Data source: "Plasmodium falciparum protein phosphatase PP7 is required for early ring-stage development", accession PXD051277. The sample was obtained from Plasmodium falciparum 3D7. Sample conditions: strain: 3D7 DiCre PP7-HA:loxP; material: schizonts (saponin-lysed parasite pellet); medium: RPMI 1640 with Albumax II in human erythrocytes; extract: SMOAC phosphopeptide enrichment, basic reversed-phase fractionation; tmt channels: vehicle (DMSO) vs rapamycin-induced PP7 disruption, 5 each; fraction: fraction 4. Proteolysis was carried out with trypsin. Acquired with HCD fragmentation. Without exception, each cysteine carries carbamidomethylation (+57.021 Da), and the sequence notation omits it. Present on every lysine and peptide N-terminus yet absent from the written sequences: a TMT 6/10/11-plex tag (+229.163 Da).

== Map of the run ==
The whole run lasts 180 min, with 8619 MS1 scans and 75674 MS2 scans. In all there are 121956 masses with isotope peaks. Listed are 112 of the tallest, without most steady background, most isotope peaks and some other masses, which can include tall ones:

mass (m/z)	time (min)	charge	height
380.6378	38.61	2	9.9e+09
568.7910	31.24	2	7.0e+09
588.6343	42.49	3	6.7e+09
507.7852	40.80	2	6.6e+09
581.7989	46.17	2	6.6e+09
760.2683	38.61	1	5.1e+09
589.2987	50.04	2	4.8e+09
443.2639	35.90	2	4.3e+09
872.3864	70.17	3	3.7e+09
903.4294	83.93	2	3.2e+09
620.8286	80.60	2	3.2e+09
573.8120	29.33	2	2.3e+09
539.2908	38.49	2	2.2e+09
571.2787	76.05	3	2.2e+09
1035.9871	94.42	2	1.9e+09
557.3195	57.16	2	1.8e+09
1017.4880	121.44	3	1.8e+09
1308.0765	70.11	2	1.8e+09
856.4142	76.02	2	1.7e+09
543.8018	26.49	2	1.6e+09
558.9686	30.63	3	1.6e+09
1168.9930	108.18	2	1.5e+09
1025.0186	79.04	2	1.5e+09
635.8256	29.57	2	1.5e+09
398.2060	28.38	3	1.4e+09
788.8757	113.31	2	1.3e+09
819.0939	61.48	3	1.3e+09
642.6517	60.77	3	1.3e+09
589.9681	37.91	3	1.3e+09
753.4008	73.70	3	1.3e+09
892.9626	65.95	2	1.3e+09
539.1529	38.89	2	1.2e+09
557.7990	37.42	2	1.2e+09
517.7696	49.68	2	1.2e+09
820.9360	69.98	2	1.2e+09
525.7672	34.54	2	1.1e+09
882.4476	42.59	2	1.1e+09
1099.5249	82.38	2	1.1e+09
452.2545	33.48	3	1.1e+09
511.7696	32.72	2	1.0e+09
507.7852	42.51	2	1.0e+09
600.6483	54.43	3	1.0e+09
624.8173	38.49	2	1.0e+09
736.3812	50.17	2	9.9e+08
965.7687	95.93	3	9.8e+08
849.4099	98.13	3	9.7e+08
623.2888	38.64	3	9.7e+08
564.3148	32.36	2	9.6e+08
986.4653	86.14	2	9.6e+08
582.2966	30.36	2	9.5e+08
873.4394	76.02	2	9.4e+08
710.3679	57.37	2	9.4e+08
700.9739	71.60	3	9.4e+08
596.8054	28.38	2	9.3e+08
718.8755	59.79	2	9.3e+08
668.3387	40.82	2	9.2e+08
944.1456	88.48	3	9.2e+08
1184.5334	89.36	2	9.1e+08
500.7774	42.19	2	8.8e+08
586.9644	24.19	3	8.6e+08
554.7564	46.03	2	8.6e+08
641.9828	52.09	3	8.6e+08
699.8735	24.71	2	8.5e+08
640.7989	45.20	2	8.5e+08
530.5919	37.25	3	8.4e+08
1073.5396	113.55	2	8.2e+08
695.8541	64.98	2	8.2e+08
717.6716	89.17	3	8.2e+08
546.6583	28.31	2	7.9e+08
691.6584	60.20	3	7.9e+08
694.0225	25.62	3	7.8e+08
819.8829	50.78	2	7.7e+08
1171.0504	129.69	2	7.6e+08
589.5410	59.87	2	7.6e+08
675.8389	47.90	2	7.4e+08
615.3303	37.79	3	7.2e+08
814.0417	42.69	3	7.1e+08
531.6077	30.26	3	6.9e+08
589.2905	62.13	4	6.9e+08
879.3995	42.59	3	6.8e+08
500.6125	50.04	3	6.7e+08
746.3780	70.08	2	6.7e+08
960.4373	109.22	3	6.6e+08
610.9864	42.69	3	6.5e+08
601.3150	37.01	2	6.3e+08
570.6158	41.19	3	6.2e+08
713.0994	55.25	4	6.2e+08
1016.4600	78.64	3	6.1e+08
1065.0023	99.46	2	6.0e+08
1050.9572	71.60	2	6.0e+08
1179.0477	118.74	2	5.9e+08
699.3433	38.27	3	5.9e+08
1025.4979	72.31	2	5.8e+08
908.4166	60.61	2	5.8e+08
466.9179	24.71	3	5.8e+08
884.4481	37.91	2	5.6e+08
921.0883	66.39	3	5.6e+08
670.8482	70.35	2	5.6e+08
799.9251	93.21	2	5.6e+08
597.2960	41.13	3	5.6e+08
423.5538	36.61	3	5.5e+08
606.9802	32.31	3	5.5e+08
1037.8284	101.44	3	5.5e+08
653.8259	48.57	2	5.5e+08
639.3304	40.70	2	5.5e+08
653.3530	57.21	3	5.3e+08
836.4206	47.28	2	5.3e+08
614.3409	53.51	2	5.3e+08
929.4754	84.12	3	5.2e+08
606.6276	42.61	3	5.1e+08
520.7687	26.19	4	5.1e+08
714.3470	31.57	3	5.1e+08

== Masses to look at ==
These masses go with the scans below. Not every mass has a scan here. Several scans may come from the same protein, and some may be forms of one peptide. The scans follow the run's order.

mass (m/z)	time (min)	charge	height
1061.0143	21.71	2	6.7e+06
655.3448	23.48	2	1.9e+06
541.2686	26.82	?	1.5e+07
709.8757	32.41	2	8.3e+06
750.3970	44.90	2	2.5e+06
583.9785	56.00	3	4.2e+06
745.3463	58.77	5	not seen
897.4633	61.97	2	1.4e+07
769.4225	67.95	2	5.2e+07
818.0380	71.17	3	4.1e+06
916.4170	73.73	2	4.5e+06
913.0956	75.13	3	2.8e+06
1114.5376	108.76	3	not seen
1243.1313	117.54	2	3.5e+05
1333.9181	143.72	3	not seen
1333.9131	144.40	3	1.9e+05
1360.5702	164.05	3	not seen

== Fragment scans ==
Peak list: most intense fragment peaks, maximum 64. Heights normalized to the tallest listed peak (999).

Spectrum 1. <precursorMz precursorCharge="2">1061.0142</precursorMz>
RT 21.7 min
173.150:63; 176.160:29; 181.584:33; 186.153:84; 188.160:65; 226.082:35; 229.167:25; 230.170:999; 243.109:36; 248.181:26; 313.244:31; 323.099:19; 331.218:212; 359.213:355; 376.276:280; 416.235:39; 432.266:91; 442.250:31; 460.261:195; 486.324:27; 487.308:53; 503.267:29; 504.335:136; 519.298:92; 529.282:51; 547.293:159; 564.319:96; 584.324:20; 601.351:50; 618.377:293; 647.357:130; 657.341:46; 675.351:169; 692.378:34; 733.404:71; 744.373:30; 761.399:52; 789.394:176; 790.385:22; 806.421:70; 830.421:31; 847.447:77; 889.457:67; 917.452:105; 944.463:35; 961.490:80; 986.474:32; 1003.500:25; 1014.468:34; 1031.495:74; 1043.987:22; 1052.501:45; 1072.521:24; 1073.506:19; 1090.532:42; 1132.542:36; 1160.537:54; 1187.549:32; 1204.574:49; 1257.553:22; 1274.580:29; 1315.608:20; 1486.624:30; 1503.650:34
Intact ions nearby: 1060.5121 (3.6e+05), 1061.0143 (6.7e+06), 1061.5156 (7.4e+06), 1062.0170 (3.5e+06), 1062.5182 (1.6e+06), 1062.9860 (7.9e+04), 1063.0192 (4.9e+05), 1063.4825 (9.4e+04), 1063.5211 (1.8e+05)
Candidates:
1) ETSQNQNENNDNQK (confident, 99%)
Protein: Merozoite surface protein 9 (MSP9, Q8I5D2)
Ion assignments:
173.150:63 [none]; 176.160:29 [none]; 181.584:33 [none]; 186.153:84 [none]; 188.160:65 [none]; 226.082:35 [none]; 229.167:25 [none]; 230.170:999 [tag ion]; 243.109:36 [internal-QN]; 248.181:26 [none]; 313.244:31 [none]; 323.099:19 [none]; 331.218:212 [a1]; 359.213:355 [b1]; 376.276:280 [y1]; 416.235:39 [none]; 432.266:91 [a2]; 442.250:31 [b2-H2O]; 460.261:195 [b2]; 486.324:27 [y2-H2O]; 487.308:53 [y2-NH3]; 503.267:29 [none]; 504.335:136 [y2]; 519.298:92 [a3]; 529.282:51 [b3-H2O]; 547.293:159 [b3]; 564.319:96 [none]; 584.324:20 [none]; 601.351:50 [y3-NH3]; 618.377:293 [y3]; 647.357:130 [a4]; 657.341:46 [b4-H2O]; 675.351:169 [b4]; 692.378:34 [none]; 733.404:71 [y4]; 744.373:30 [none]; 761.399:52 [a5]; 789.394:176 [b5]; 790.385:22 [none]; 806.421:70 [none]; 830.421:31 [y5-NH3]; 847.447:77 [y5]; 889.457:67 [a6]; 917.452:105 [b6]; 944.463:35 [y6-NH3]; 961.490:80 [y6]; 986.474:32 [none]; 1003.500:25 [a7]; 1014.468:34 [b7-NH3]; 1031.495:74 [b7]; 1043.987:22 [none]; 1052.501:45 [precursor-NH3^2+]; 1072.521:24 [y7-H2O]; 1073.506:19 [y7-NH3]; 1090.532:42 [y7]; 1132.542:36 [a8]; 1160.537:54 [b8]; 1187.549:32 [y8-NH3]; 1204.574:49 [y8]; 1257.553:22 [b9-NH3]; 1274.580:29 [b9]; 1315.608:20 [y9-NH3]; 1486.624:30 [b11-NH3]; 1503.650:34 [b11]

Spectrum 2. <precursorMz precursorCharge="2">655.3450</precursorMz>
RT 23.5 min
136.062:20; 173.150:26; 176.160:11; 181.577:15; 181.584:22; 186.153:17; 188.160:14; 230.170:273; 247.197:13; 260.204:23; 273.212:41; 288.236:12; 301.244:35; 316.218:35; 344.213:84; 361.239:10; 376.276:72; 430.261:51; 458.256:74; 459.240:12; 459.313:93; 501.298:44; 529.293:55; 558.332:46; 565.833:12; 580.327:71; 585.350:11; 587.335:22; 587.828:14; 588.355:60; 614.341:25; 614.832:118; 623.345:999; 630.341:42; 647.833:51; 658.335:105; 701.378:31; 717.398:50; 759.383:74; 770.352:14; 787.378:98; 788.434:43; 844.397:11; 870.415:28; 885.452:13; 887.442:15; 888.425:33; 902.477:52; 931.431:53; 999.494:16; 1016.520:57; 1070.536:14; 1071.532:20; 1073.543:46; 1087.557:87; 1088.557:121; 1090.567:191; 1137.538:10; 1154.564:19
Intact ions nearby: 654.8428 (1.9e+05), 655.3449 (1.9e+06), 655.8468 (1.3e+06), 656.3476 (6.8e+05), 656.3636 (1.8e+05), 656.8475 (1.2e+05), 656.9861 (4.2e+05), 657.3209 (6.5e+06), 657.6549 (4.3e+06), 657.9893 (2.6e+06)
Candidates:
1) NNAEEM(ox)K (confident, 99%)
Protein: Merozoite surface protein 9 (MSP9, Q8I5D2)
Ion assignments:
136.062:20 [none]; 173.150:26 [none]; 176.160:11 [none]; 181.577:15 [none]; 181.584:22 [none]; 186.153:17 [none]; 188.160:14 [none]; 230.170:273 [tag ion]; 247.197:13 [none]; 260.204:23 [none]; 273.212:41 [none]; 288.236:12 [none]; 301.244:35 [none]; 316.218:35 [a1]; 344.213:84 [b1]; 361.239:10 [none]; 376.276:72 [y1]; 430.261:51 [a2]; 458.256:74 [b2]; 459.240:12 [none]; 459.313:93 [y2-CH4SO]; 501.298:44 [a3]; 529.293:55 [b3]; 558.332:46 [none]; 565.833:12 [none]; 580.327:71 [none]; 585.350:11 [none]; 587.335:22 [none]; 587.828:14 [none]; 588.355:60 [y3-CH4SO]; 614.341:25 [none]; 614.832:118 [none]; 623.345:999 [precursor-CH4SO^2+]; 630.341:42 [a4]; 647.833:51 [none]; 658.335:105 [b4]; 701.378:31 [none]; 717.398:50 [y4-CH4SO]; 759.383:74 [a5]; 770.352:14 [b5-NH3]; 787.378:98 [b5]; 788.434:43 [y5-CH4SO]; 844.397:11 [none]; 870.415:28 [b6-CH4SO]; 885.452:13 [none]; 887.442:15 [none]; 888.425:33 [none]; 902.477:52 [y6-CH4SO]; 931.431:53 [none]; 999.494:16 [none]; 1016.520:57 [none]; 1070.536:14 [none]; 1071.532:20 [none]; 1073.543:46 [none]; 1087.557:87 [none]; 1088.557:121 [none]; 1090.567:191 [none]; 1137.538:10 [none]; 1154.564:19 [none]

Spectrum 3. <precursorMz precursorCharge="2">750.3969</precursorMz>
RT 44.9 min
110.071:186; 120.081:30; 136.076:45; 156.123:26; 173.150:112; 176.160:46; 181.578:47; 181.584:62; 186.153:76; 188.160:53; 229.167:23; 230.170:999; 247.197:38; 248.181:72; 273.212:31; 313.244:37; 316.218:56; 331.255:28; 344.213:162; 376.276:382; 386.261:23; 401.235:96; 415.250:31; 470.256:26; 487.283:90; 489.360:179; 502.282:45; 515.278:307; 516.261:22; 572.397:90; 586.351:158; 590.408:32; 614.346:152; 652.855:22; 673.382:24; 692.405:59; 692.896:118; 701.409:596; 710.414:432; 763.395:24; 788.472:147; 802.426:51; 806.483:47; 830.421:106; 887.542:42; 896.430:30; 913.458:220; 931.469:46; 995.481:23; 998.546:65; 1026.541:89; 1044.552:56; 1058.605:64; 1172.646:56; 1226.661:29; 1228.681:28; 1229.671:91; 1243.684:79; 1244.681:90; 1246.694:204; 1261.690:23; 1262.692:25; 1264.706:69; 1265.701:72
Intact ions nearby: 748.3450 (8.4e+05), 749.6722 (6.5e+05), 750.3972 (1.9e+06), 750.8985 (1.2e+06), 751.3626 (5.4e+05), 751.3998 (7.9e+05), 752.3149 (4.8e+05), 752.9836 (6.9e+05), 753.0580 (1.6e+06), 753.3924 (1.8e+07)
Candidates:
1) NGNVSET(ph)IK (probable, 90%)
2) NGNVS(ph)ETIK (unlikely, 5%)
The peaks do not settle the modification site.
Protein: Merozoite surface protein 9 (MSP9, Q8I5D2)
Ion assignments (first sequence):
110.071:186 [none]; 120.081:30 [none]; 136.076:45 [none]; 156.123:26 [none]; 173.150:112 [none]; 176.160:46 [none]; 181.578:47 [none]; 181.584:62 [none]; 186.153:76 [none]; 188.160:53 [none]; 229.167:23 [none]; 230.170:999 [tag ion]; 247.197:38 [none]; 248.181:72 [none]; 273.212:31 [none]; 313.244:37 [none]; 316.218:56 [a1]; 331.255:28 [none]; 344.213:162 [b1]; 376.276:382 [y1]; 386.261:23 [none]; 401.235:96 [b2]; 415.250:31 [none]; 470.256:26 [none]; 487.283:90 [a3]; 489.360:179 [y2]; 502.282:45 [none]; 515.278:307 [b3]; 516.261:22 [none]; 572.397:90 [y3-H3PO4]; 586.351:158 [a4]; 590.408:32 [none]; 614.346:152 [b4]; 652.855:22 [none]; 673.382:24 [none]; 692.405:59 [none]; 692.896:118 [none]; 701.409:596 [precursor-H3PO4^2+]; 710.414:432 [none]; 763.395:24 [none]; 788.472:147 [y5-H3PO4]; 802.426:51 [a6]; 806.483:47 [none]; 830.421:106 [b6]; 887.542:42 [y6-H3PO4]; 896.430:30 [none]; 913.458:220 [b7-H3PO4]; 931.469:46 [none]; 995.481:23 [none]; 998.546:65 [none]; 1026.541:89 [b8-H3PO4]; 1044.552:56 [none]; 1058.605:64 [y8-H3PO4]; 1172.646:56 [none]; 1226.661:29 [none]; 1228.681:28 [none]; 1229.671:91 [none]; 1243.684:79 [none]; 1244.681:90 [none]; 1246.694:204 [none]; 1261.690:23 [none]; 1262.692:25 [none]; 1264.706:69 [none]; 1265.701:72 [none]

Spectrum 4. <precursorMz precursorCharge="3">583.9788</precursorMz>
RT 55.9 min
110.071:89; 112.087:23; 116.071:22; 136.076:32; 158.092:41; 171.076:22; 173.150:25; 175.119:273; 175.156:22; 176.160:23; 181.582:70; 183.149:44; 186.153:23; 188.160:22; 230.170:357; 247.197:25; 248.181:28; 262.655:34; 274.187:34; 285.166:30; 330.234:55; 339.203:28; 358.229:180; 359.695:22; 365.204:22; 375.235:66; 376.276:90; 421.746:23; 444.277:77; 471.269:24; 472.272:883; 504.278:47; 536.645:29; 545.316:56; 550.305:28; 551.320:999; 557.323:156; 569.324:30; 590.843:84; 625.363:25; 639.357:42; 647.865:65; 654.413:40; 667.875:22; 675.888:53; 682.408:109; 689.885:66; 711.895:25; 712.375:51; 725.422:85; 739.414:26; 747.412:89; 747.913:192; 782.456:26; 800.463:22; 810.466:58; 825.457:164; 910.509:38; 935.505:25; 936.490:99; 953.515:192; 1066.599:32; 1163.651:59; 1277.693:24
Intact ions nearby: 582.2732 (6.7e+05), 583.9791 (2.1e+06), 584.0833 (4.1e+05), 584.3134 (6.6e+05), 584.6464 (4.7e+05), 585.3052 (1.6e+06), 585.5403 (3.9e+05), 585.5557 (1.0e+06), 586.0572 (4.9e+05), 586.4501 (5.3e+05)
Candidates:
1) QNPLQLS(ph)RETVR (confident, 99%)
Protein: Nucleoporin NUP116/NSP116, putative (PF3D7_1473700, Q8IKA0)
Ion assignments:
110.071:89 [none]; 112.087:23 [imm R-NH3]; 116.071:22 [none]; 136.076:32 [none]; 158.092:41 [y1-NH3]; 171.076:22 [none]; 173.150:25 [none]; 175.119:273 [y1]; 175.156:22 [none]; 176.160:23 [none]; 181.582:70 [none]; 183.149:44 [none]; 186.153:23 [none]; 188.160:22 [none]; 230.170:357 [tag ion]; 247.197:25 [none]; 248.181:28 [none]; 262.655:34 [none]; 274.187:34 [y2]; 285.166:30 [none]; 330.234:55 [a1]; 339.203:28 [internal-PLQ]; 358.229:180 [b1]; 359.695:22 [none]; 365.204:22 [y6-H3PO4^2+]; 375.235:66 [y3]; 376.276:90 [none]; 421.746:23 [y7-H3PO4^2+]; 444.277:77 [a2]; 471.269:24 [none]; 472.272:883 [b2]; 504.278:47 [y4]; 536.645:29 [none]; 545.316:56 [none]; 550.305:28 [none]; 551.320:999 [precursor-H3PO4^3+]; 557.323:156 [none]; 569.324:30 [b3]; 590.843:84 [y10-H3PO4^2+]; 625.363:25 [none]; 639.357:42 [b9-H3PO4^2+]; 647.865:65 [y11-H3PO4^2+]; 654.413:40 [a4]; 667.875:22 [none]; 675.888:53 [none]; 682.408:109 [b4]; 689.885:66 [b10-H3PO4^2+]; 711.895:25 [none]; 712.375:51 [none]; 725.422:85 [none]; 739.414:26 [b11-H3PO4^2+]; 747.412:89 [none]; 747.913:192 [none]; 782.456:26 [none]; 800.463:22 [none]; 810.466:58 [b5]; 825.457:164 [none]; 910.509:38 [none]; 935.505:25 [none]; 936.490:99 [none]; 953.515:192 [none]; 1066.599:32 [none]; 1163.651:59 [none]; 1277.693:24 [none]

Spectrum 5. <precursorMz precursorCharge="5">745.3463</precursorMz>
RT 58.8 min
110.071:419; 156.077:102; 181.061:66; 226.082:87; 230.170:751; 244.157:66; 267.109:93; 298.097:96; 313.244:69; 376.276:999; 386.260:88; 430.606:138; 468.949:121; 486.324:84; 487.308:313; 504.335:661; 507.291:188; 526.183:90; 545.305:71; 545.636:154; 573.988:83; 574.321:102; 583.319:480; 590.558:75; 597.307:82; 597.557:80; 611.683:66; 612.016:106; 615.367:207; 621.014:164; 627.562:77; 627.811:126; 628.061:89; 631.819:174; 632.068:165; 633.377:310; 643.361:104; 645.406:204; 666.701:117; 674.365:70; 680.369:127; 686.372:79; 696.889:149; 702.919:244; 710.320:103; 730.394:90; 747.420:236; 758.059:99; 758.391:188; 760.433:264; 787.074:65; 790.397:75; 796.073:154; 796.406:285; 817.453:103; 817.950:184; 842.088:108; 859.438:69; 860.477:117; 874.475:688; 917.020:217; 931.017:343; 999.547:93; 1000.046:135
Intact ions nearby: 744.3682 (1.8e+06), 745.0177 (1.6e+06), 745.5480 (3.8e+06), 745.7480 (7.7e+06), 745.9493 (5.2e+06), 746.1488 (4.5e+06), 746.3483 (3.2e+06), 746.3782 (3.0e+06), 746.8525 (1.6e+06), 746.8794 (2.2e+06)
Candidates: unidentified

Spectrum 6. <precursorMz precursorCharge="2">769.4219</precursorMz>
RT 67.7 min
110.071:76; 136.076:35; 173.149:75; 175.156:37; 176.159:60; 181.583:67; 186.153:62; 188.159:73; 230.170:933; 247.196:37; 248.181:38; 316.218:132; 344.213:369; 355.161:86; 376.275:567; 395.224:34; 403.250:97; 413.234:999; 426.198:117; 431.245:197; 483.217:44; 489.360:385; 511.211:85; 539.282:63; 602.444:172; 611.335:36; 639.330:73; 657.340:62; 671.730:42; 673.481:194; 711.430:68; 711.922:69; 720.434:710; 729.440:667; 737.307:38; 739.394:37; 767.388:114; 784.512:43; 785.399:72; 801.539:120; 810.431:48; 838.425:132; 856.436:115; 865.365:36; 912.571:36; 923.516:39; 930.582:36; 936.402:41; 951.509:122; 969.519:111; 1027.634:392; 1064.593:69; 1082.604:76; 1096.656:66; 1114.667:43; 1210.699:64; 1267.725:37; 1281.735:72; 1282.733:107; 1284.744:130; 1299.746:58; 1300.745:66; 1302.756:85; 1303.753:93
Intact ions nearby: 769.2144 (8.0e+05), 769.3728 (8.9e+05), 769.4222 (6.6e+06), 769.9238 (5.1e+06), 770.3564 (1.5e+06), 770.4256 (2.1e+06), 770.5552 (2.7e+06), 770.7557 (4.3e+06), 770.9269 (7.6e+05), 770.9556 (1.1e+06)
Candidates:
1) NS(ph)PEQAIIK (confident, 99%)
Protein: Macro domain-containing protein (PF3D7_0717100, C0H4N1)
Ion assignments:
110.071:76 [none]; 136.076:35 [none]; 173.149:75 [none]; 175.156:37 [none]; 176.159:60 [none]; 181.583:67 [none]; 186.153:62 [none]; 188.159:73 [none]; 230.170:933 [tag ion]; 247.196:37 [none]; 248.181:38 [none]; 316.218:132 [a1]; 344.213:369 [b1]; 355.161:86 [internal-PEQ]; 376.275:567 [y1]; 395.224:34 [none]; 403.250:97 [none]; 413.234:999 [b2-H3PO4]; 426.198:117 [internal-PEQA]; 431.245:197 [none]; 483.217:44 [a2]; 489.360:385 [y2]; 511.211:85 [b2]; 539.282:63 [internal-PEQAI]; 602.444:172 [y3]; 611.335:36 [none]; 639.330:73 [b4-H3PO4]; 657.340:62 [none]; 671.730:42 [none]; 673.481:194 [y4]; 711.430:68 [none]; 711.922:69 [none]; 720.434:710 [precursor-H3PO4^2+]; 729.440:667 [none]; 737.307:38 [b4]; 739.394:37 [none]; 767.388:114 [b5-H3PO4]; 784.512:43 [y5-NH3]; 785.399:72 [none]; 801.539:120 [y5]; 810.431:48 [none]; 838.425:132 [b6-H3PO4]; 856.436:115 [none]; 865.365:36 [b5]; 912.571:36 [y6-H2O]; 923.516:39 [none]; 930.582:36 [y6]; 936.402:41 [b6]; 951.509:122 [b7-H3PO4]; 969.519:111 [none]; 1027.634:392 [y7]; 1064.593:69 [b8-H3PO4]; 1082.604:76 [none]; 1096.656:66 [y8-H3PO4]; 1114.667:43 [none]; 1210.699:64 [none]; 1267.725:37 [none]; 1281.735:72 [none]; 1282.733:107 [none]; 1284.744:130 [none]; 1299.746:58 [none]; 1300.745:66 [none]; 1302.756:85 [none]; 1303.753:93 [none]

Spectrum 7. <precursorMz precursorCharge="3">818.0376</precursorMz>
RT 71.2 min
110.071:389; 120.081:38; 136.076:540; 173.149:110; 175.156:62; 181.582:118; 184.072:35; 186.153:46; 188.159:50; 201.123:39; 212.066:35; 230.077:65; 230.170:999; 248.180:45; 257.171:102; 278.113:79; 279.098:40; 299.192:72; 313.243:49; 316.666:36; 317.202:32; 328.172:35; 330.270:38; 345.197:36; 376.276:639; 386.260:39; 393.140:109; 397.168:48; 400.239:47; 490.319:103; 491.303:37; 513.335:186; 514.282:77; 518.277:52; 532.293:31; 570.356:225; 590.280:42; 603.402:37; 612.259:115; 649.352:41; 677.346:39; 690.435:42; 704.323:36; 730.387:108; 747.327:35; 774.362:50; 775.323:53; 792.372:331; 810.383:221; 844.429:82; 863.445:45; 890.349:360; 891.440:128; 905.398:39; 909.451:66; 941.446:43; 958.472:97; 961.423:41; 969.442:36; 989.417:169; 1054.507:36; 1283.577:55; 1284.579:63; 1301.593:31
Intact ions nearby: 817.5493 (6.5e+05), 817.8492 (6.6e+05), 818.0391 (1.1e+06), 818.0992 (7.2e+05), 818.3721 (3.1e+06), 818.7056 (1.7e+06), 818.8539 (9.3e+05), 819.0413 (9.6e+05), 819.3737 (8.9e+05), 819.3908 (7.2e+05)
Candidates:
1) S(ph)TNYDVYNDLNNCGHK (possible, 60%)
2) ST(ph)NYDVYNDLNNCGHK (unlikely, 35%)
The peaks do not settle the modification site.
Protein: Nucleoporin NUP116/NSP116, putative (PF3D7_1473700, Q8IKA0)
Ion assignments (first sequence):
110.071:389 [imm H]; 120.081:38 [none]; 136.076:540 [imm Y]; 173.149:110 [none]; 175.156:62 [none]; 181.582:118 [none]; 184.072:35 [none]; 186.153:46 [none]; 188.159:50 [none]; 201.123:39 [none]; 212.066:35 [none]; 230.077:65 [internal-ND]; 230.170:999 [tag ion]; 248.180:45 [none]; 257.171:102 [y2^2+]; 278.113:79 [internal-NY]; 279.098:40 [internal-YD]; 299.192:72 [none]; 313.243:49 [none]; 316.666:36 [none]; 317.202:32 [none]; 328.172:35 [none]; 330.270:38 [none]; 345.197:36 [none]; 376.276:639 [y1]; 386.260:39 [none]; 393.140:109 [internal-NYD]; 397.168:48 [b1]; 400.239:47 [b2-H3PO4]; 490.319:103 [none]; 491.303:37 [none]; 513.335:186 [y2]; 514.282:77 [b3-H3PO4]; 518.277:52 [none]; 532.293:31 [none]; 570.356:225 [y3]; 590.280:42 [none]; 603.402:37 [none]; 612.259:115 [b3]; 649.352:41 [none]; 677.346:39 [b4-H3PO4]; 690.435:42 [none]; 704.323:36 [none]; 730.387:108 [y4]; 747.327:35 [a4]; 774.362:50 [none]; 775.323:53 [b4]; 792.372:331 [b5-H3PO4]; 810.383:221 [none]; 844.429:82 [y5]; 863.445:45 [none]; 890.349:360 [b5]; 891.440:128 [b6-H3PO4]; 905.398:39 [none]; 909.451:66 [none]; 941.446:43 [y6-NH3]; 958.472:97 [y6]; 961.423:41 [a6]; 969.442:36 [y14-NH3^2+]; 989.417:169 [b6]; 1054.507:36 [b7-H3PO4]; 1283.577:55 [b9-H3PO4]; 1284.579:63 [b9-H3PO4 iso1]; 1301.593:31 [none]

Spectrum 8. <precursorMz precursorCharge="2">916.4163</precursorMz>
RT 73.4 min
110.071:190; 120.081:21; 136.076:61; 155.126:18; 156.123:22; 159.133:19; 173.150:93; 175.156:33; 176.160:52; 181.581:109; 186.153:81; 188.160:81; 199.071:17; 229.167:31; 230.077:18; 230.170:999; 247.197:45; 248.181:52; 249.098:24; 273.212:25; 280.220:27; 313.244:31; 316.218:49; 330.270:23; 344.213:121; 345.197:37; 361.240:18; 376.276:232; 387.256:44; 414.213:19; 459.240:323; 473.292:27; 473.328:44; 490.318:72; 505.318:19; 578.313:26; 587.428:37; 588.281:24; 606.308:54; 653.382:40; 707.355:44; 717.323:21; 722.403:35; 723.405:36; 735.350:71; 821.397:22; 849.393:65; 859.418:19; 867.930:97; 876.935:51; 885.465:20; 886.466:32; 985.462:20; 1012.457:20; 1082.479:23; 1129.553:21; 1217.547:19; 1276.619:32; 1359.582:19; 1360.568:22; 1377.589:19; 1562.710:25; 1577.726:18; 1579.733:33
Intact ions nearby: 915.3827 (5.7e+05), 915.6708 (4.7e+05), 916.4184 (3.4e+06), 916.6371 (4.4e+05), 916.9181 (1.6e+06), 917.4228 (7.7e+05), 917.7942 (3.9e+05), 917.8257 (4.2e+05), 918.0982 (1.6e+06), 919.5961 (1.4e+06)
Candidates:
1) NDFENYS(ph)YNK (confident, 99%)
Protein: Macro domain-containing protein (PF3D7_0717100, C0H4N1)
Ion assignments:
110.071:190 [none]; 120.081:21 [imm F]; 136.076:61 [imm Y]; 155.126:18 [none]; 156.123:22 [none]; 159.133:19 [none]; 173.150:93 [none]; 175.156:33 [none]; 176.160:52 [none]; 181.581:109 [none]; 186.153:81 [none]; 188.160:81 [none]; 199.071:17 [none]; 229.167:31 [none]; 230.077:18 [none]; 230.170:999 [tag ion]; 247.197:45 [none]; 248.181:52 [none]; 249.098:24 [none]; 273.212:25 [none]; 280.220:27 [none]; 313.244:31 [none]; 316.218:49 [a1]; 330.270:23 [none]; 344.213:121 [b1]; 345.197:37 [none]; 361.240:18 [none]; 376.276:232 [y1]; 387.256:44 [none]; 414.213:19 [none]; 459.240:323 [b2]; 473.292:27 [y2-NH3]; 473.328:44 [none]; 490.318:72 [y2]; 505.318:19 [none]; 578.313:26 [a3]; 587.428:37 [none]; 588.281:24 [none]; 606.308:54 [b3]; 653.382:40 [y3]; 707.355:44 [a4]; 717.323:21 [none]; 722.403:35 [y4-H3PO4]; 723.405:36 [none]; 735.350:71 [b4]; 821.397:22 [a5]; 849.393:65 [b5]; 859.418:19 [none]; 867.930:97 [none]; 876.935:51 [none]; 885.465:20 [y5-H3PO4]; 886.466:32 [none]; 985.462:20 [none]; 1012.457:20 [b6]; 1082.479:23 [none]; 1129.553:21 [none]; 1217.547:19 [none]; 1276.619:32 [none]; 1359.582:19 [none]; 1360.568:22 [none]; 1377.589:19 [none]; 1562.710:25 [none]; 1577.726:18 [none]; 1579.733:33 [none]

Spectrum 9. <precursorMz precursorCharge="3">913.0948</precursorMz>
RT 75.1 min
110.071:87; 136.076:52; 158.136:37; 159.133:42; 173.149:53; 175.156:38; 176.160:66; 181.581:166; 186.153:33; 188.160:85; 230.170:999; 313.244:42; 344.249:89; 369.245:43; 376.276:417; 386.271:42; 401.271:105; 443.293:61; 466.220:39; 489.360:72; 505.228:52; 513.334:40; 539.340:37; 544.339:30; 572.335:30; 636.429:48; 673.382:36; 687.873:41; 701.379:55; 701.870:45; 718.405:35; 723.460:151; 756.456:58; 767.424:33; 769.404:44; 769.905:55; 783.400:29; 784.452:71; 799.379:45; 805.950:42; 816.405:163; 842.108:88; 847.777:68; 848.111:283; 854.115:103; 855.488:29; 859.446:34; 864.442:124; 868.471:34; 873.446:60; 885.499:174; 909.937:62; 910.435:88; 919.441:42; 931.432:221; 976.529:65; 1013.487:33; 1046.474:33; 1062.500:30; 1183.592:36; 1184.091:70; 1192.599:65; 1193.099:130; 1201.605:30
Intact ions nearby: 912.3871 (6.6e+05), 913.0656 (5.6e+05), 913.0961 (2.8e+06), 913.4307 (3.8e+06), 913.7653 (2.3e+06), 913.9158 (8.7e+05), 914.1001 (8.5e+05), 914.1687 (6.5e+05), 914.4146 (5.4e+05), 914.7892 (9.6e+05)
Candidates:
1) GREEDDNKYS(ph)S(ph)DSFIK (likely, 80%)
2) GREEDDNKY(ph)S(ph)SDSFIK (unlikely, 10%)
3) GREEDDNKY(ph)SS(ph)DSFIK (unlikely, 10%)
The peaks do not settle the modification site.
Protein: Nucleoporin NUP116/NSP116, putative (PF3D7_1473700, Q8IKA0)
Ion assignments (first sequence):
110.071:87 [none]; 136.076:52 [imm Y]; 158.136:37 [none]; 159.133:42 [none]; 173.149:53 [none]; 175.156:38 [none]; 176.160:66 [none]; 181.581:166 [none]; 186.153:33 [none]; 188.160:85 [none]; 230.170:999 [tag ion]; 313.244:42 [none]; 344.249:89 [none]; 369.245:43 [none]; 376.276:417 [y1]; 386.271:42 [none]; 401.271:105 [none]; 443.293:61 [b2]; 466.220:39 [b6^2+]; 489.360:72 [y2]; 505.228:52 [none]; 513.334:40 [none]; 539.340:37 [none]; 544.339:30 [a3]; 572.335:30 [b3]; 636.429:48 [y3]; 673.382:36 [a4]; 687.873:41 [none]; 701.379:55 [b4]; 701.870:45 [b8^2+]; 718.405:35 [none]; 723.460:151 [y4]; 756.456:58 [none]; 767.424:33 [none]; 769.404:44 [none]; 769.905:55 [none]; 783.400:29 [b9^2+]; 784.452:71 [none]; 799.379:45 [b5-NH3]; 805.950:42 [none]; 816.405:163 [b5]; 842.108:88 [none]; 847.777:68 [none]; 848.111:283 [none]; 854.115:103 [none]; 855.488:29 [none]; 859.446:34 [none]; 864.442:124 [none]; 868.471:34 [none]; 873.446:60 [none]; 885.499:174 [none]; 909.937:62 [none]; 910.435:88 [none]; 919.441:42 [none]; 931.432:221 [b6]; 976.529:65 [none]; 1013.487:33 [none]; 1046.474:33 [none]; 1062.500:30 [none]; 1183.592:36 [none]; 1184.091:70 [none]; 1192.599:65 [none]; 1193.099:130 [none]; 1201.605:30 [none]

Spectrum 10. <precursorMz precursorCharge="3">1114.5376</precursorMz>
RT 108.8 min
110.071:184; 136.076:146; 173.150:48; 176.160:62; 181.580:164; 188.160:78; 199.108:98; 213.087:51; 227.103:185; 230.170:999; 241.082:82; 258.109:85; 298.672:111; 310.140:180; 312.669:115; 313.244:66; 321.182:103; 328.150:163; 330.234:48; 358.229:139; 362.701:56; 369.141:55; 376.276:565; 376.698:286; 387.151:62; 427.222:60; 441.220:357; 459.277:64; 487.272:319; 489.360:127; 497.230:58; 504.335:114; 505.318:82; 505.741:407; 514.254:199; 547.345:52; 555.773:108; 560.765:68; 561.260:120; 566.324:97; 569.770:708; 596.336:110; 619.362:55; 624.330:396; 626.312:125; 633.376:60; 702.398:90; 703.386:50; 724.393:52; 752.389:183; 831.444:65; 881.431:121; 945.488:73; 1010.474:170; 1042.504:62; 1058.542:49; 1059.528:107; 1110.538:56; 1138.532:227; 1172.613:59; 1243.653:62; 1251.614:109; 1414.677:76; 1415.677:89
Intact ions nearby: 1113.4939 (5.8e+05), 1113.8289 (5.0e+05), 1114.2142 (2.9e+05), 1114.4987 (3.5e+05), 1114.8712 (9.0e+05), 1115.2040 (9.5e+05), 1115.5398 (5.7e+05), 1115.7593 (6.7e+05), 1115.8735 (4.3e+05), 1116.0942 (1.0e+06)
Candidates:
1) QEHQEEQIYLPET(ph)FALNNQSEQK (possible, 55%)
2) QEHQEEQIY(ph)LPETFALNNQSEQK (possible, 40%)
The peaks do not settle the modification site.
Protein: Ras-related protein RAB7 (PF3D7_0903200, C0H516)
Ion assignments (first sequence):
110.071:184 [imm H]; 136.076:146 [imm Y]; 173.150:48 [none]; 176.160:62 [none]; 181.580:164 [none]; 188.160:78 [none]; 199.108:98 [internal-PE-CO]; 213.087:51 [none]; 227.103:185 [internal-PE]; 230.170:999 [tag ion]; 241.082:82 [none]; 258.109:85 [internal-QE]; 298.672:111 [none]; 310.140:180 [none]; 312.669:115 [b3^2+]; 313.244:66 [none]; 321.182:103 [none]; 328.150:163 [none]; 330.234:48 [a1]; 358.229:139 [b1]; 362.701:56 [none]; 369.141:55 [internal-QEE-H2O]; 376.276:565 [y1]; 376.698:286 [b4^2+]; 387.151:62 [internal-QEE]; 427.222:60 [none]; 441.220:357 [b5^2+]; 459.277:64 [a2]; 487.272:319 [b2]; 489.360:127 [none]; 497.230:58 [b6-NH3^2+]; 504.335:114 [y2]; 505.318:82 [none]; 505.741:407 [b6^2+]; 514.254:199 [none]; 547.345:52 [none]; 555.773:108 [none]; 560.765:68 [b7-H2O^2+]; 561.260:120 [b7-NH3^2+]; 566.324:97 [none]; 569.770:708 [b7^2+]; 596.336:110 [a3]; 619.362:55 [none]; 624.330:396 [b3]; 626.312:125 [b8^2+]; 633.376:60 [y3]; 702.398:90 [y4-H2O]; 703.386:50 [y4-NH3]; 724.393:52 [a4]; 752.389:183 [b4]; 831.444:65 [y5-NH3]; 881.431:121 [b5]; 945.488:73 [y6-NH3]; 1010.474:170 [b6]; 1042.504:62 [none]; 1058.542:49 [y7-H2O]; 1059.528:107 [y7-NH3]; 1110.538:56 [a7]; 1138.532:227 [b7]; 1172.613:59 [y8-NH3]; 1243.653:62 [y9-NH3]; 1251.614:109 [b8]; 1414.677:76 [b9]; 1415.677:89 [b9 iso1]

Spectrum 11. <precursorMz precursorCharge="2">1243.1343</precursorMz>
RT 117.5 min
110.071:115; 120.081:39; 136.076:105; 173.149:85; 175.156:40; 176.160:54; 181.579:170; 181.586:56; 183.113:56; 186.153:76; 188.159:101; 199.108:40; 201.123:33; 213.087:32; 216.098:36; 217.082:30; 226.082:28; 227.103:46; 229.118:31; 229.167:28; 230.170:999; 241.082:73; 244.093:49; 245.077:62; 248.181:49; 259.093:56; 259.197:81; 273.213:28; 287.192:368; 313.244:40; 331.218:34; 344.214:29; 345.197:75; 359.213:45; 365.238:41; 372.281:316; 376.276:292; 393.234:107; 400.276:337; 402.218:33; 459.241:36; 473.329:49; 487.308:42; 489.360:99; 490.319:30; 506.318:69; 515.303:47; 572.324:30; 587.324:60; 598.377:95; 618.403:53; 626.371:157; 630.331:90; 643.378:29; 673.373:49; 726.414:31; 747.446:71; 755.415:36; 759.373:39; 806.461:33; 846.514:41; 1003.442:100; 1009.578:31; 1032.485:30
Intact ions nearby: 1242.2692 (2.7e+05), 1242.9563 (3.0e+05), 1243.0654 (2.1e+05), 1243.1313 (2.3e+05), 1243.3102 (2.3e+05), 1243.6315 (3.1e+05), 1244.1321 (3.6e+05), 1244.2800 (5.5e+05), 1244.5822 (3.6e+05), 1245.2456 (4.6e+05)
Candidates:
1) GLPEPT(ph)VTNEEYVEELK (possible, 60%)
2) GLPEPTVT(ph)NEEYVEELK (possible, 40%)
The peaks do not settle the modification site.
Protein: Merozoite surface protein 9 (MSP9, Q8I5D2)
Ion assignments (first sequence):
110.071:115 [none]; 120.081:39 [none]; 136.076:105 [imm Y]; 173.149:85 [none]; 175.156:40 [none]; 176.160:54 [none]; 181.579:170 [none]; 181.586:56 [none]; 183.113:56 [none]; 186.153:76 [none]; 188.159:101 [none]; 199.108:40 [none]; 201.123:33 [none]; 213.087:32 [none]; 216.098:36 [none]; 217.082:30 [none]; 226.082:28 [none]; 227.103:46 [none]; 229.118:31 [none]; 229.167:28 [none]; 230.170:999 [tag ion]; 241.082:73 [none]; 244.093:49 [none]; 245.077:62 [none]; 248.181:49 [none]; 259.093:56 [none]; 259.197:81 [a1]; 273.213:28 [none]; 287.192:368 [b1]; 313.244:40 [none]; 331.218:34 [none]; 344.214:29 [none]; 345.197:75 [none]; 359.213:45 [none]; 365.238:41 [none]; 372.281:316 [a2]; 376.276:292 [y1]; 393.234:107 [none]; 400.276:337 [b2]; 402.218:33 [none]; 459.241:36 [none]; 473.329:49 [none]; 487.308:42 [none]; 489.360:99 [y2]; 490.319:30 [none]; 506.318:69 [none]; 515.303:47 [none]; 572.324:30 [none]; 587.324:60 [none]; 598.377:95 [a4]; 618.403:53 [y3]; 626.371:157 [b4]; 630.331:90 [none]; 643.378:29 [none]; 673.373:49 [none]; 726.414:31 [none]; 747.446:71 [y4]; 755.415:36 [none]; 759.373:39 [none]; 806.461:33 [b6-H3PO4]; 846.514:41 [y5]; 1003.442:100 [none]; 1009.578:31 [y6]; 1032.485:30 [none]

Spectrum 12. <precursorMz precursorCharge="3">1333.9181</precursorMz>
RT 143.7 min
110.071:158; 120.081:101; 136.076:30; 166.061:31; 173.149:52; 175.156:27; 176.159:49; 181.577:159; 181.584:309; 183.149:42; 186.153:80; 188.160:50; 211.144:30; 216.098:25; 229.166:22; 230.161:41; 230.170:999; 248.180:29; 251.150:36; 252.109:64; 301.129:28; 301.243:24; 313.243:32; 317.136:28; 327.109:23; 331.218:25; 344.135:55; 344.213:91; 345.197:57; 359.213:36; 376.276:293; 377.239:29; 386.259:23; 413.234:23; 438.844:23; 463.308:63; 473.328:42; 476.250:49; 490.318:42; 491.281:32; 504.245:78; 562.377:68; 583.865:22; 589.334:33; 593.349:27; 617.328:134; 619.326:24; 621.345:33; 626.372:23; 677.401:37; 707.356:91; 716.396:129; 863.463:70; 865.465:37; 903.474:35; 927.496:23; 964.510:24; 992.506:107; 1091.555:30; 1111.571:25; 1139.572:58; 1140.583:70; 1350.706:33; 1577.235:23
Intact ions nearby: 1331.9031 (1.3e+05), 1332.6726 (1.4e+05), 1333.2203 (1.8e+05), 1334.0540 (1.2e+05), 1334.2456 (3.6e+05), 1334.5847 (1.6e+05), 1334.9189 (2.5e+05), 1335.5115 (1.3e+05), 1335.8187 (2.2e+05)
Candidates:
1) NCLVFEFPIIHNTEEDS(ph)T(ph)EEDNTEEQNK (unlikely, 35%)
2) NCLVFEFPIIHNT(ph)EEDS(ph)TEEDNTEEQNK (unlikely, 30%)
3) NCLVFEFPIIHNT(ph)EEDST(ph)EEDNTEEQNK (unlikely, 20%)
4) other (unlikely, 15%)
The peaks do not settle the modification site.
Protein: Nucleoporin NUP116/NSP116, putative (PF3D7_1473700, Q8IKA0)
Ion assignments (first sequence):
110.071:158 [imm H]; 120.081:101 [imm F]; 136.076:30 [none]; 166.061:31 [none]; 173.149:52 [none]; 175.156:27 [none]; 176.159:49 [none]; 181.577:159 [none]; 181.584:309 [none]; 183.149:42 [none]; 186.153:80 [none]; 188.160:50 [none]; 211.144:30 [none]; 216.098:25 [none]; 229.166:22 [none]; 230.161:41 [none]; 230.170:999 [tag ion]; 248.180:29 [none]; 251.150:36 [none]; 252.109:64 [none]; 301.129:28 [none]; 301.243:24 [none]; 313.243:32 [none]; 317.136:28 [none]; 327.109:23 [none]; 331.218:25 [none]; 344.135:55 [none]; 344.213:91 [b1]; 345.197:57 [none]; 359.213:36 [none]; 376.276:293 [y1]; 377.239:29 [none]; 386.259:23 [none]; 413.234:23 [none]; 438.844:23 [none]; 463.308:63 [none]; 473.328:42 [none]; 476.250:49 [a2]; 490.318:42 [y2]; 491.281:32 [none]; 504.245:78 [b2]; 562.377:68 [none]; 583.865:22 [none]; 589.334:33 [a3]; 593.349:27 [none]; 617.328:134 [b3]; 619.326:24 [none]; 621.345:33 [none]; 626.372:23 [none]; 677.401:37 [none]; 707.356:91 [none]; 716.396:129 [b4]; 863.463:70 [b5]; 865.465:37 [none]; 903.474:35 [none]; 927.496:23 [none]; 964.510:24 [a6]; 992.506:107 [b6]; 1091.555:30 [y7]; 1111.571:25 [none]; 1139.572:58 [b7]; 1140.583:70 [b7 iso1]; 1350.706:33 [none]; 1577.235:23 [none]

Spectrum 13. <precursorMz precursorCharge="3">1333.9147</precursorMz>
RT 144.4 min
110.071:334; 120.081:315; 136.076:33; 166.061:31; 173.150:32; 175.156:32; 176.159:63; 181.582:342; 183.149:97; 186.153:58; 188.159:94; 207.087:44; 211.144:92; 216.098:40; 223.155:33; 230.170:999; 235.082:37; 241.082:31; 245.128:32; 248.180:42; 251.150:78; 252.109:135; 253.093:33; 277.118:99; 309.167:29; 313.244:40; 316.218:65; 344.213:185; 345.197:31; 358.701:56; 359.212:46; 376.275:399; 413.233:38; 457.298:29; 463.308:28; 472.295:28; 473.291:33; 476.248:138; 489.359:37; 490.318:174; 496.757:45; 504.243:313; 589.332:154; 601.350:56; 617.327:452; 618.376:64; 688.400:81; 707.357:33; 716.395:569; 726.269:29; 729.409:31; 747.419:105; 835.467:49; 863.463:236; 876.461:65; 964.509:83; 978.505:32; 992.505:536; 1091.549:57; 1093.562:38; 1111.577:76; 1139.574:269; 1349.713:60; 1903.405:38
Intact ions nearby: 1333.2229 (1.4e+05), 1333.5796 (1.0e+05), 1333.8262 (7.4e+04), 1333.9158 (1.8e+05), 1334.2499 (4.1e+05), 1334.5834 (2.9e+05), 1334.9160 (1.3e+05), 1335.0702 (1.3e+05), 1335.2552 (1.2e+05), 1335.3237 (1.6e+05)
Candidates:
1) NCLVFEFPIIHNTEEDS(ph)T(ph)EEDNTEEQNK (unlikely, 35%)
2) NCLVFEFPIIHNT(ph)EEDS(ph)TEEDNTEEQNK (unlikely, 35%)
3) NCLVFEFPIIHNT(ph)EEDST(ph)EEDNTEEQNK (unlikely, 25%)
The peaks do not settle the modification site.
Protein: Nucleoporin NUP116/NSP116, putative (PF3D7_1473700, Q8IKA0)
Ion assignments (first sequence):
110.071:334 [imm H]; 120.081:315 [imm F]; 136.076:33 [none]; 166.061:31 [none]; 173.150:32 [none]; 175.156:32 [none]; 176.159:63 [none]; 181.582:342 [none]; 183.149:97 [internal-PI-CO]; 186.153:58 [none]; 188.159:94 [none]; 207.087:44 [none]; 211.144:92 [internal-PI]; 216.098:40 [internal-NT]; 223.155:33 [internal-IH-CO]; 230.170:999 [tag ion]; 235.082:37 [none]; 241.082:31 [none]; 245.128:32 [internal-FP]; 248.180:42 [none]; 251.150:78 [internal-IH]; 252.109:135 [internal-HN]; 253.093:33 [none]; 277.118:99 [internal-FE]; 309.167:29 [none]; 313.244:40 [none]; 316.218:65 [a1]; 344.213:185 [b1]; 345.197:31 [none]; 358.701:56 [none]; 359.212:46 [none]; 376.275:399 [y1]; 413.233:38 [none]; 457.298:29 [none]; 463.308:28 [none]; 472.295:28 [none]; 473.291:33 [y2-NH3]; 476.248:138 [a2]; 489.359:37 [none]; 490.318:174 [y2]; 496.757:45 [none]; 504.243:313 [b2]; 589.332:154 [a3]; 601.350:56 [y3-NH3]; 617.327:452 [b3]; 618.376:64 [y3]; 688.400:81 [a4]; 707.357:33 [none]; 716.395:569 [b4]; 726.269:29 [none]; 729.409:31 [y4-H2O]; 747.419:105 [y4]; 835.467:49 [a5]; 863.463:236 [b5]; 876.461:65 [y5]; 964.509:83 [a6]; 978.505:32 [none]; 992.505:536 [b6]; 1091.549:57 [y7]; 1093.562:38 [none]; 1111.577:76 [a7]; 1139.574:269 [b7]; 1349.713:60 [b9]; 1903.405:38 [none]

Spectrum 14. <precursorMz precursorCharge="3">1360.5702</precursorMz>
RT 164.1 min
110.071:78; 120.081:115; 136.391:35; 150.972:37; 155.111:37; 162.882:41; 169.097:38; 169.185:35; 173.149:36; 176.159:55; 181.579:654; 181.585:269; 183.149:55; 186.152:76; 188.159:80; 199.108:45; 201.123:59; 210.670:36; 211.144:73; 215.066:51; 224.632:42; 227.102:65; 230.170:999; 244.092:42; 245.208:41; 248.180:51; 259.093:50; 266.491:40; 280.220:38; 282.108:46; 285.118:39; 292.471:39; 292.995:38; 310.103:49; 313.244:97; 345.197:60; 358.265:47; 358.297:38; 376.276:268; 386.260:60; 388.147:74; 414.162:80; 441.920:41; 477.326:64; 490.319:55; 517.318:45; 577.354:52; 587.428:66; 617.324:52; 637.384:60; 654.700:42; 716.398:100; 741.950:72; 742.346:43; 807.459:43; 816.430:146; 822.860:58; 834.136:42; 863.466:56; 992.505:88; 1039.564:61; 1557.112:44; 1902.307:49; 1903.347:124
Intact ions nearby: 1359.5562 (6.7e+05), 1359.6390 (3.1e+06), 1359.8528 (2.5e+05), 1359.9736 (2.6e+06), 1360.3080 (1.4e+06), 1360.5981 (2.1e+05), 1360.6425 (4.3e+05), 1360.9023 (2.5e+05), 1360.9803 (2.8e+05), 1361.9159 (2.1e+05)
Candidates:
1) NCLVFEFPIIHNTEEDS(ph)T(ph)EEDNT(ph)EEQNK (unlikely, 15%)
2) NCLVFEFPIIHNT(ph)EEDS(ph)TEEDNT(ph)EEQNK (unlikely, 15%)
3) NCLVFEFPIIHNT(ph)EEDS(ph)T(ph)EEDNTEEQNK (unlikely, 10%)
4) NCLVFEFPIIHNT(ph)EEDST(ph)EEDNT(ph)EEQNK (unlikely, 10%)
5) other (possible, 50%)
The peaks do not settle the modification site.
Protein: Nucleoporin NUP116/NSP116, putative (PF3D7_1473700, Q8IKA0), if the peptide is right
Ion assignments (first sequence):
110.071:78 [imm H]; 120.081:115 [imm F]; 136.391:35 [none]; 150.972:37 [none]; 155.111:37 [none]; 162.882:41 [none]; 169.097:38 [none]; 169.185:35 [none]; 173.149:36 [none]; 176.159:55 [none]; 181.579:654 [none]; 181.585:269 [none]; 183.149:55 [none]; 186.152:76 [none]; 188.159:80 [none]; 199.108:45 [none]; 201.123:59 [none]; 210.670:36 [none]; 211.144:73 [none]; 215.066:51 [none]; 224.632:42 [none]; 227.102:65 [none]; 230.170:999 [tag ion]; 244.092:42 [none]; 245.208:41 [none]; 248.180:51 [none]; 259.093:50 [none]; 266.491:40 [none]; 280.220:38 [none]; 282.108:46 [none]; 285.118:39 [none]; 292.471:39 [none]; 292.995:38 [none]; 310.103:49 [none]; 313.244:97 [none]; 345.197:60 [none]; 358.265:47 [y1-H2O]; 358.297:38 [none]; 376.276:268 [y1]; 386.260:60 [none]; 388.147:74 [none]; 414.162:80 [none]; 441.920:41 [none]; 477.326:64 [none]; 490.319:55 [y2]; 517.318:45 [none]; 577.354:52 [none]; 587.428:66 [none]; 617.324:52 [b3]; 637.384:60 [none]; 654.700:42 [none]; 716.398:100 [b4]; 741.950:72 [none]; 742.346:43 [none]; 807.459:43 [none]; 816.430:146 [none]; 822.860:58 [none]; 834.136:42 [none]; 863.466:56 [b5]; 992.505:88 [b6]; 1039.564:61 [none]; 1557.112:44 [none]; 1902.307:49 [none]; 1903.347:124 [none]

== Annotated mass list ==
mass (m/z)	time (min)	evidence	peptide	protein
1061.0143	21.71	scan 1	ETSQNQNENNDNQK	MSP9
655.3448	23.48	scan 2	NNAEEM(ox)K	MSP9
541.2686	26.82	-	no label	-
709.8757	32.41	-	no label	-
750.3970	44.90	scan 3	NGNVSET(ph)IK (site uncertain)	MSP9
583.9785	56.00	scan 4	QNPLQLS(ph)RETVR	Nucleoporin NUP116/NSP116, putative (Q8IKA0)
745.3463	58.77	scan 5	no label	-
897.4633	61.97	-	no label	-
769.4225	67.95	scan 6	NS(ph)PEQAIIK	Macro domain-containing protein (C0H4N1)
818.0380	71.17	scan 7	S(ph)TNYDVYNDLNNCGHK (site uncertain)	Nucleoporin NUP116/NSP116, putative (Q8IKA0)
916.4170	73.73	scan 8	NDFENYS(ph)YNK	Macro domain-containing protein (C0H4N1)
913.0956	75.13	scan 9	GREEDDNKYS(ph)S(ph)DSFIK (site uncertain)	Nucleoporin NUP116/NSP116, putative (Q8IKA0)
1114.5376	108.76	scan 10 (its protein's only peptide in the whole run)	QEHQEEQIYLPET(ph)FALNNQSEQK (site uncertain)	Ras-related protein RAB7 (C0H516) (rests on one peptide)
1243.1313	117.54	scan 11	GLPEPT(ph)VTNEEYVEELK (site uncertain)	MSP9
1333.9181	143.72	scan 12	NCLVFEFPIIHNTEEDS(ph)T(ph)EEDNTEEQNK (site uncertain)	Nucleoporin NUP116/NSP116, putative (Q8IKA0)
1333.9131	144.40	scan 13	NCLVFEFPIIHNTEEDS(ph)T(ph)EEDNTEEQNK (site uncertain)	Nucleoporin NUP116/NSP116, putative (Q8IKA0)
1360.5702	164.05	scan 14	NCLVFEFPIIHNTEEDS(ph)T(ph)EEDNT(ph)EEQNK (only a guess)	Nucleoporin NUP116/NSP116, putative (Q8IKA0), if the peptide is right

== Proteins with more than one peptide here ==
- Scans 1, 2, 3 and 11: 4 peptides of Merozoite surface protein 9 (MSP9, Q8I5D2). These scans cover residues 109-115, 209-222, 410-426 and 578-586 of its 743 residues.
- Scans 4, 7, 9, 12 and 13: 4 peptides of Nucleoporin NUP116/NSP116, putative (PF3D7_1473700, Q8IKA0). These scans cover residues 202-229, 316-327, 974-989 and 1058-1073 of its 1253 residues. Scan 14 may belong here too.
- Scans 6 and 8: 2 peptides of Macro domain-containing protein (PF3D7_0717100, C0H4N1). These scans cover residues 212-220 and 668-677 of its 912 residues.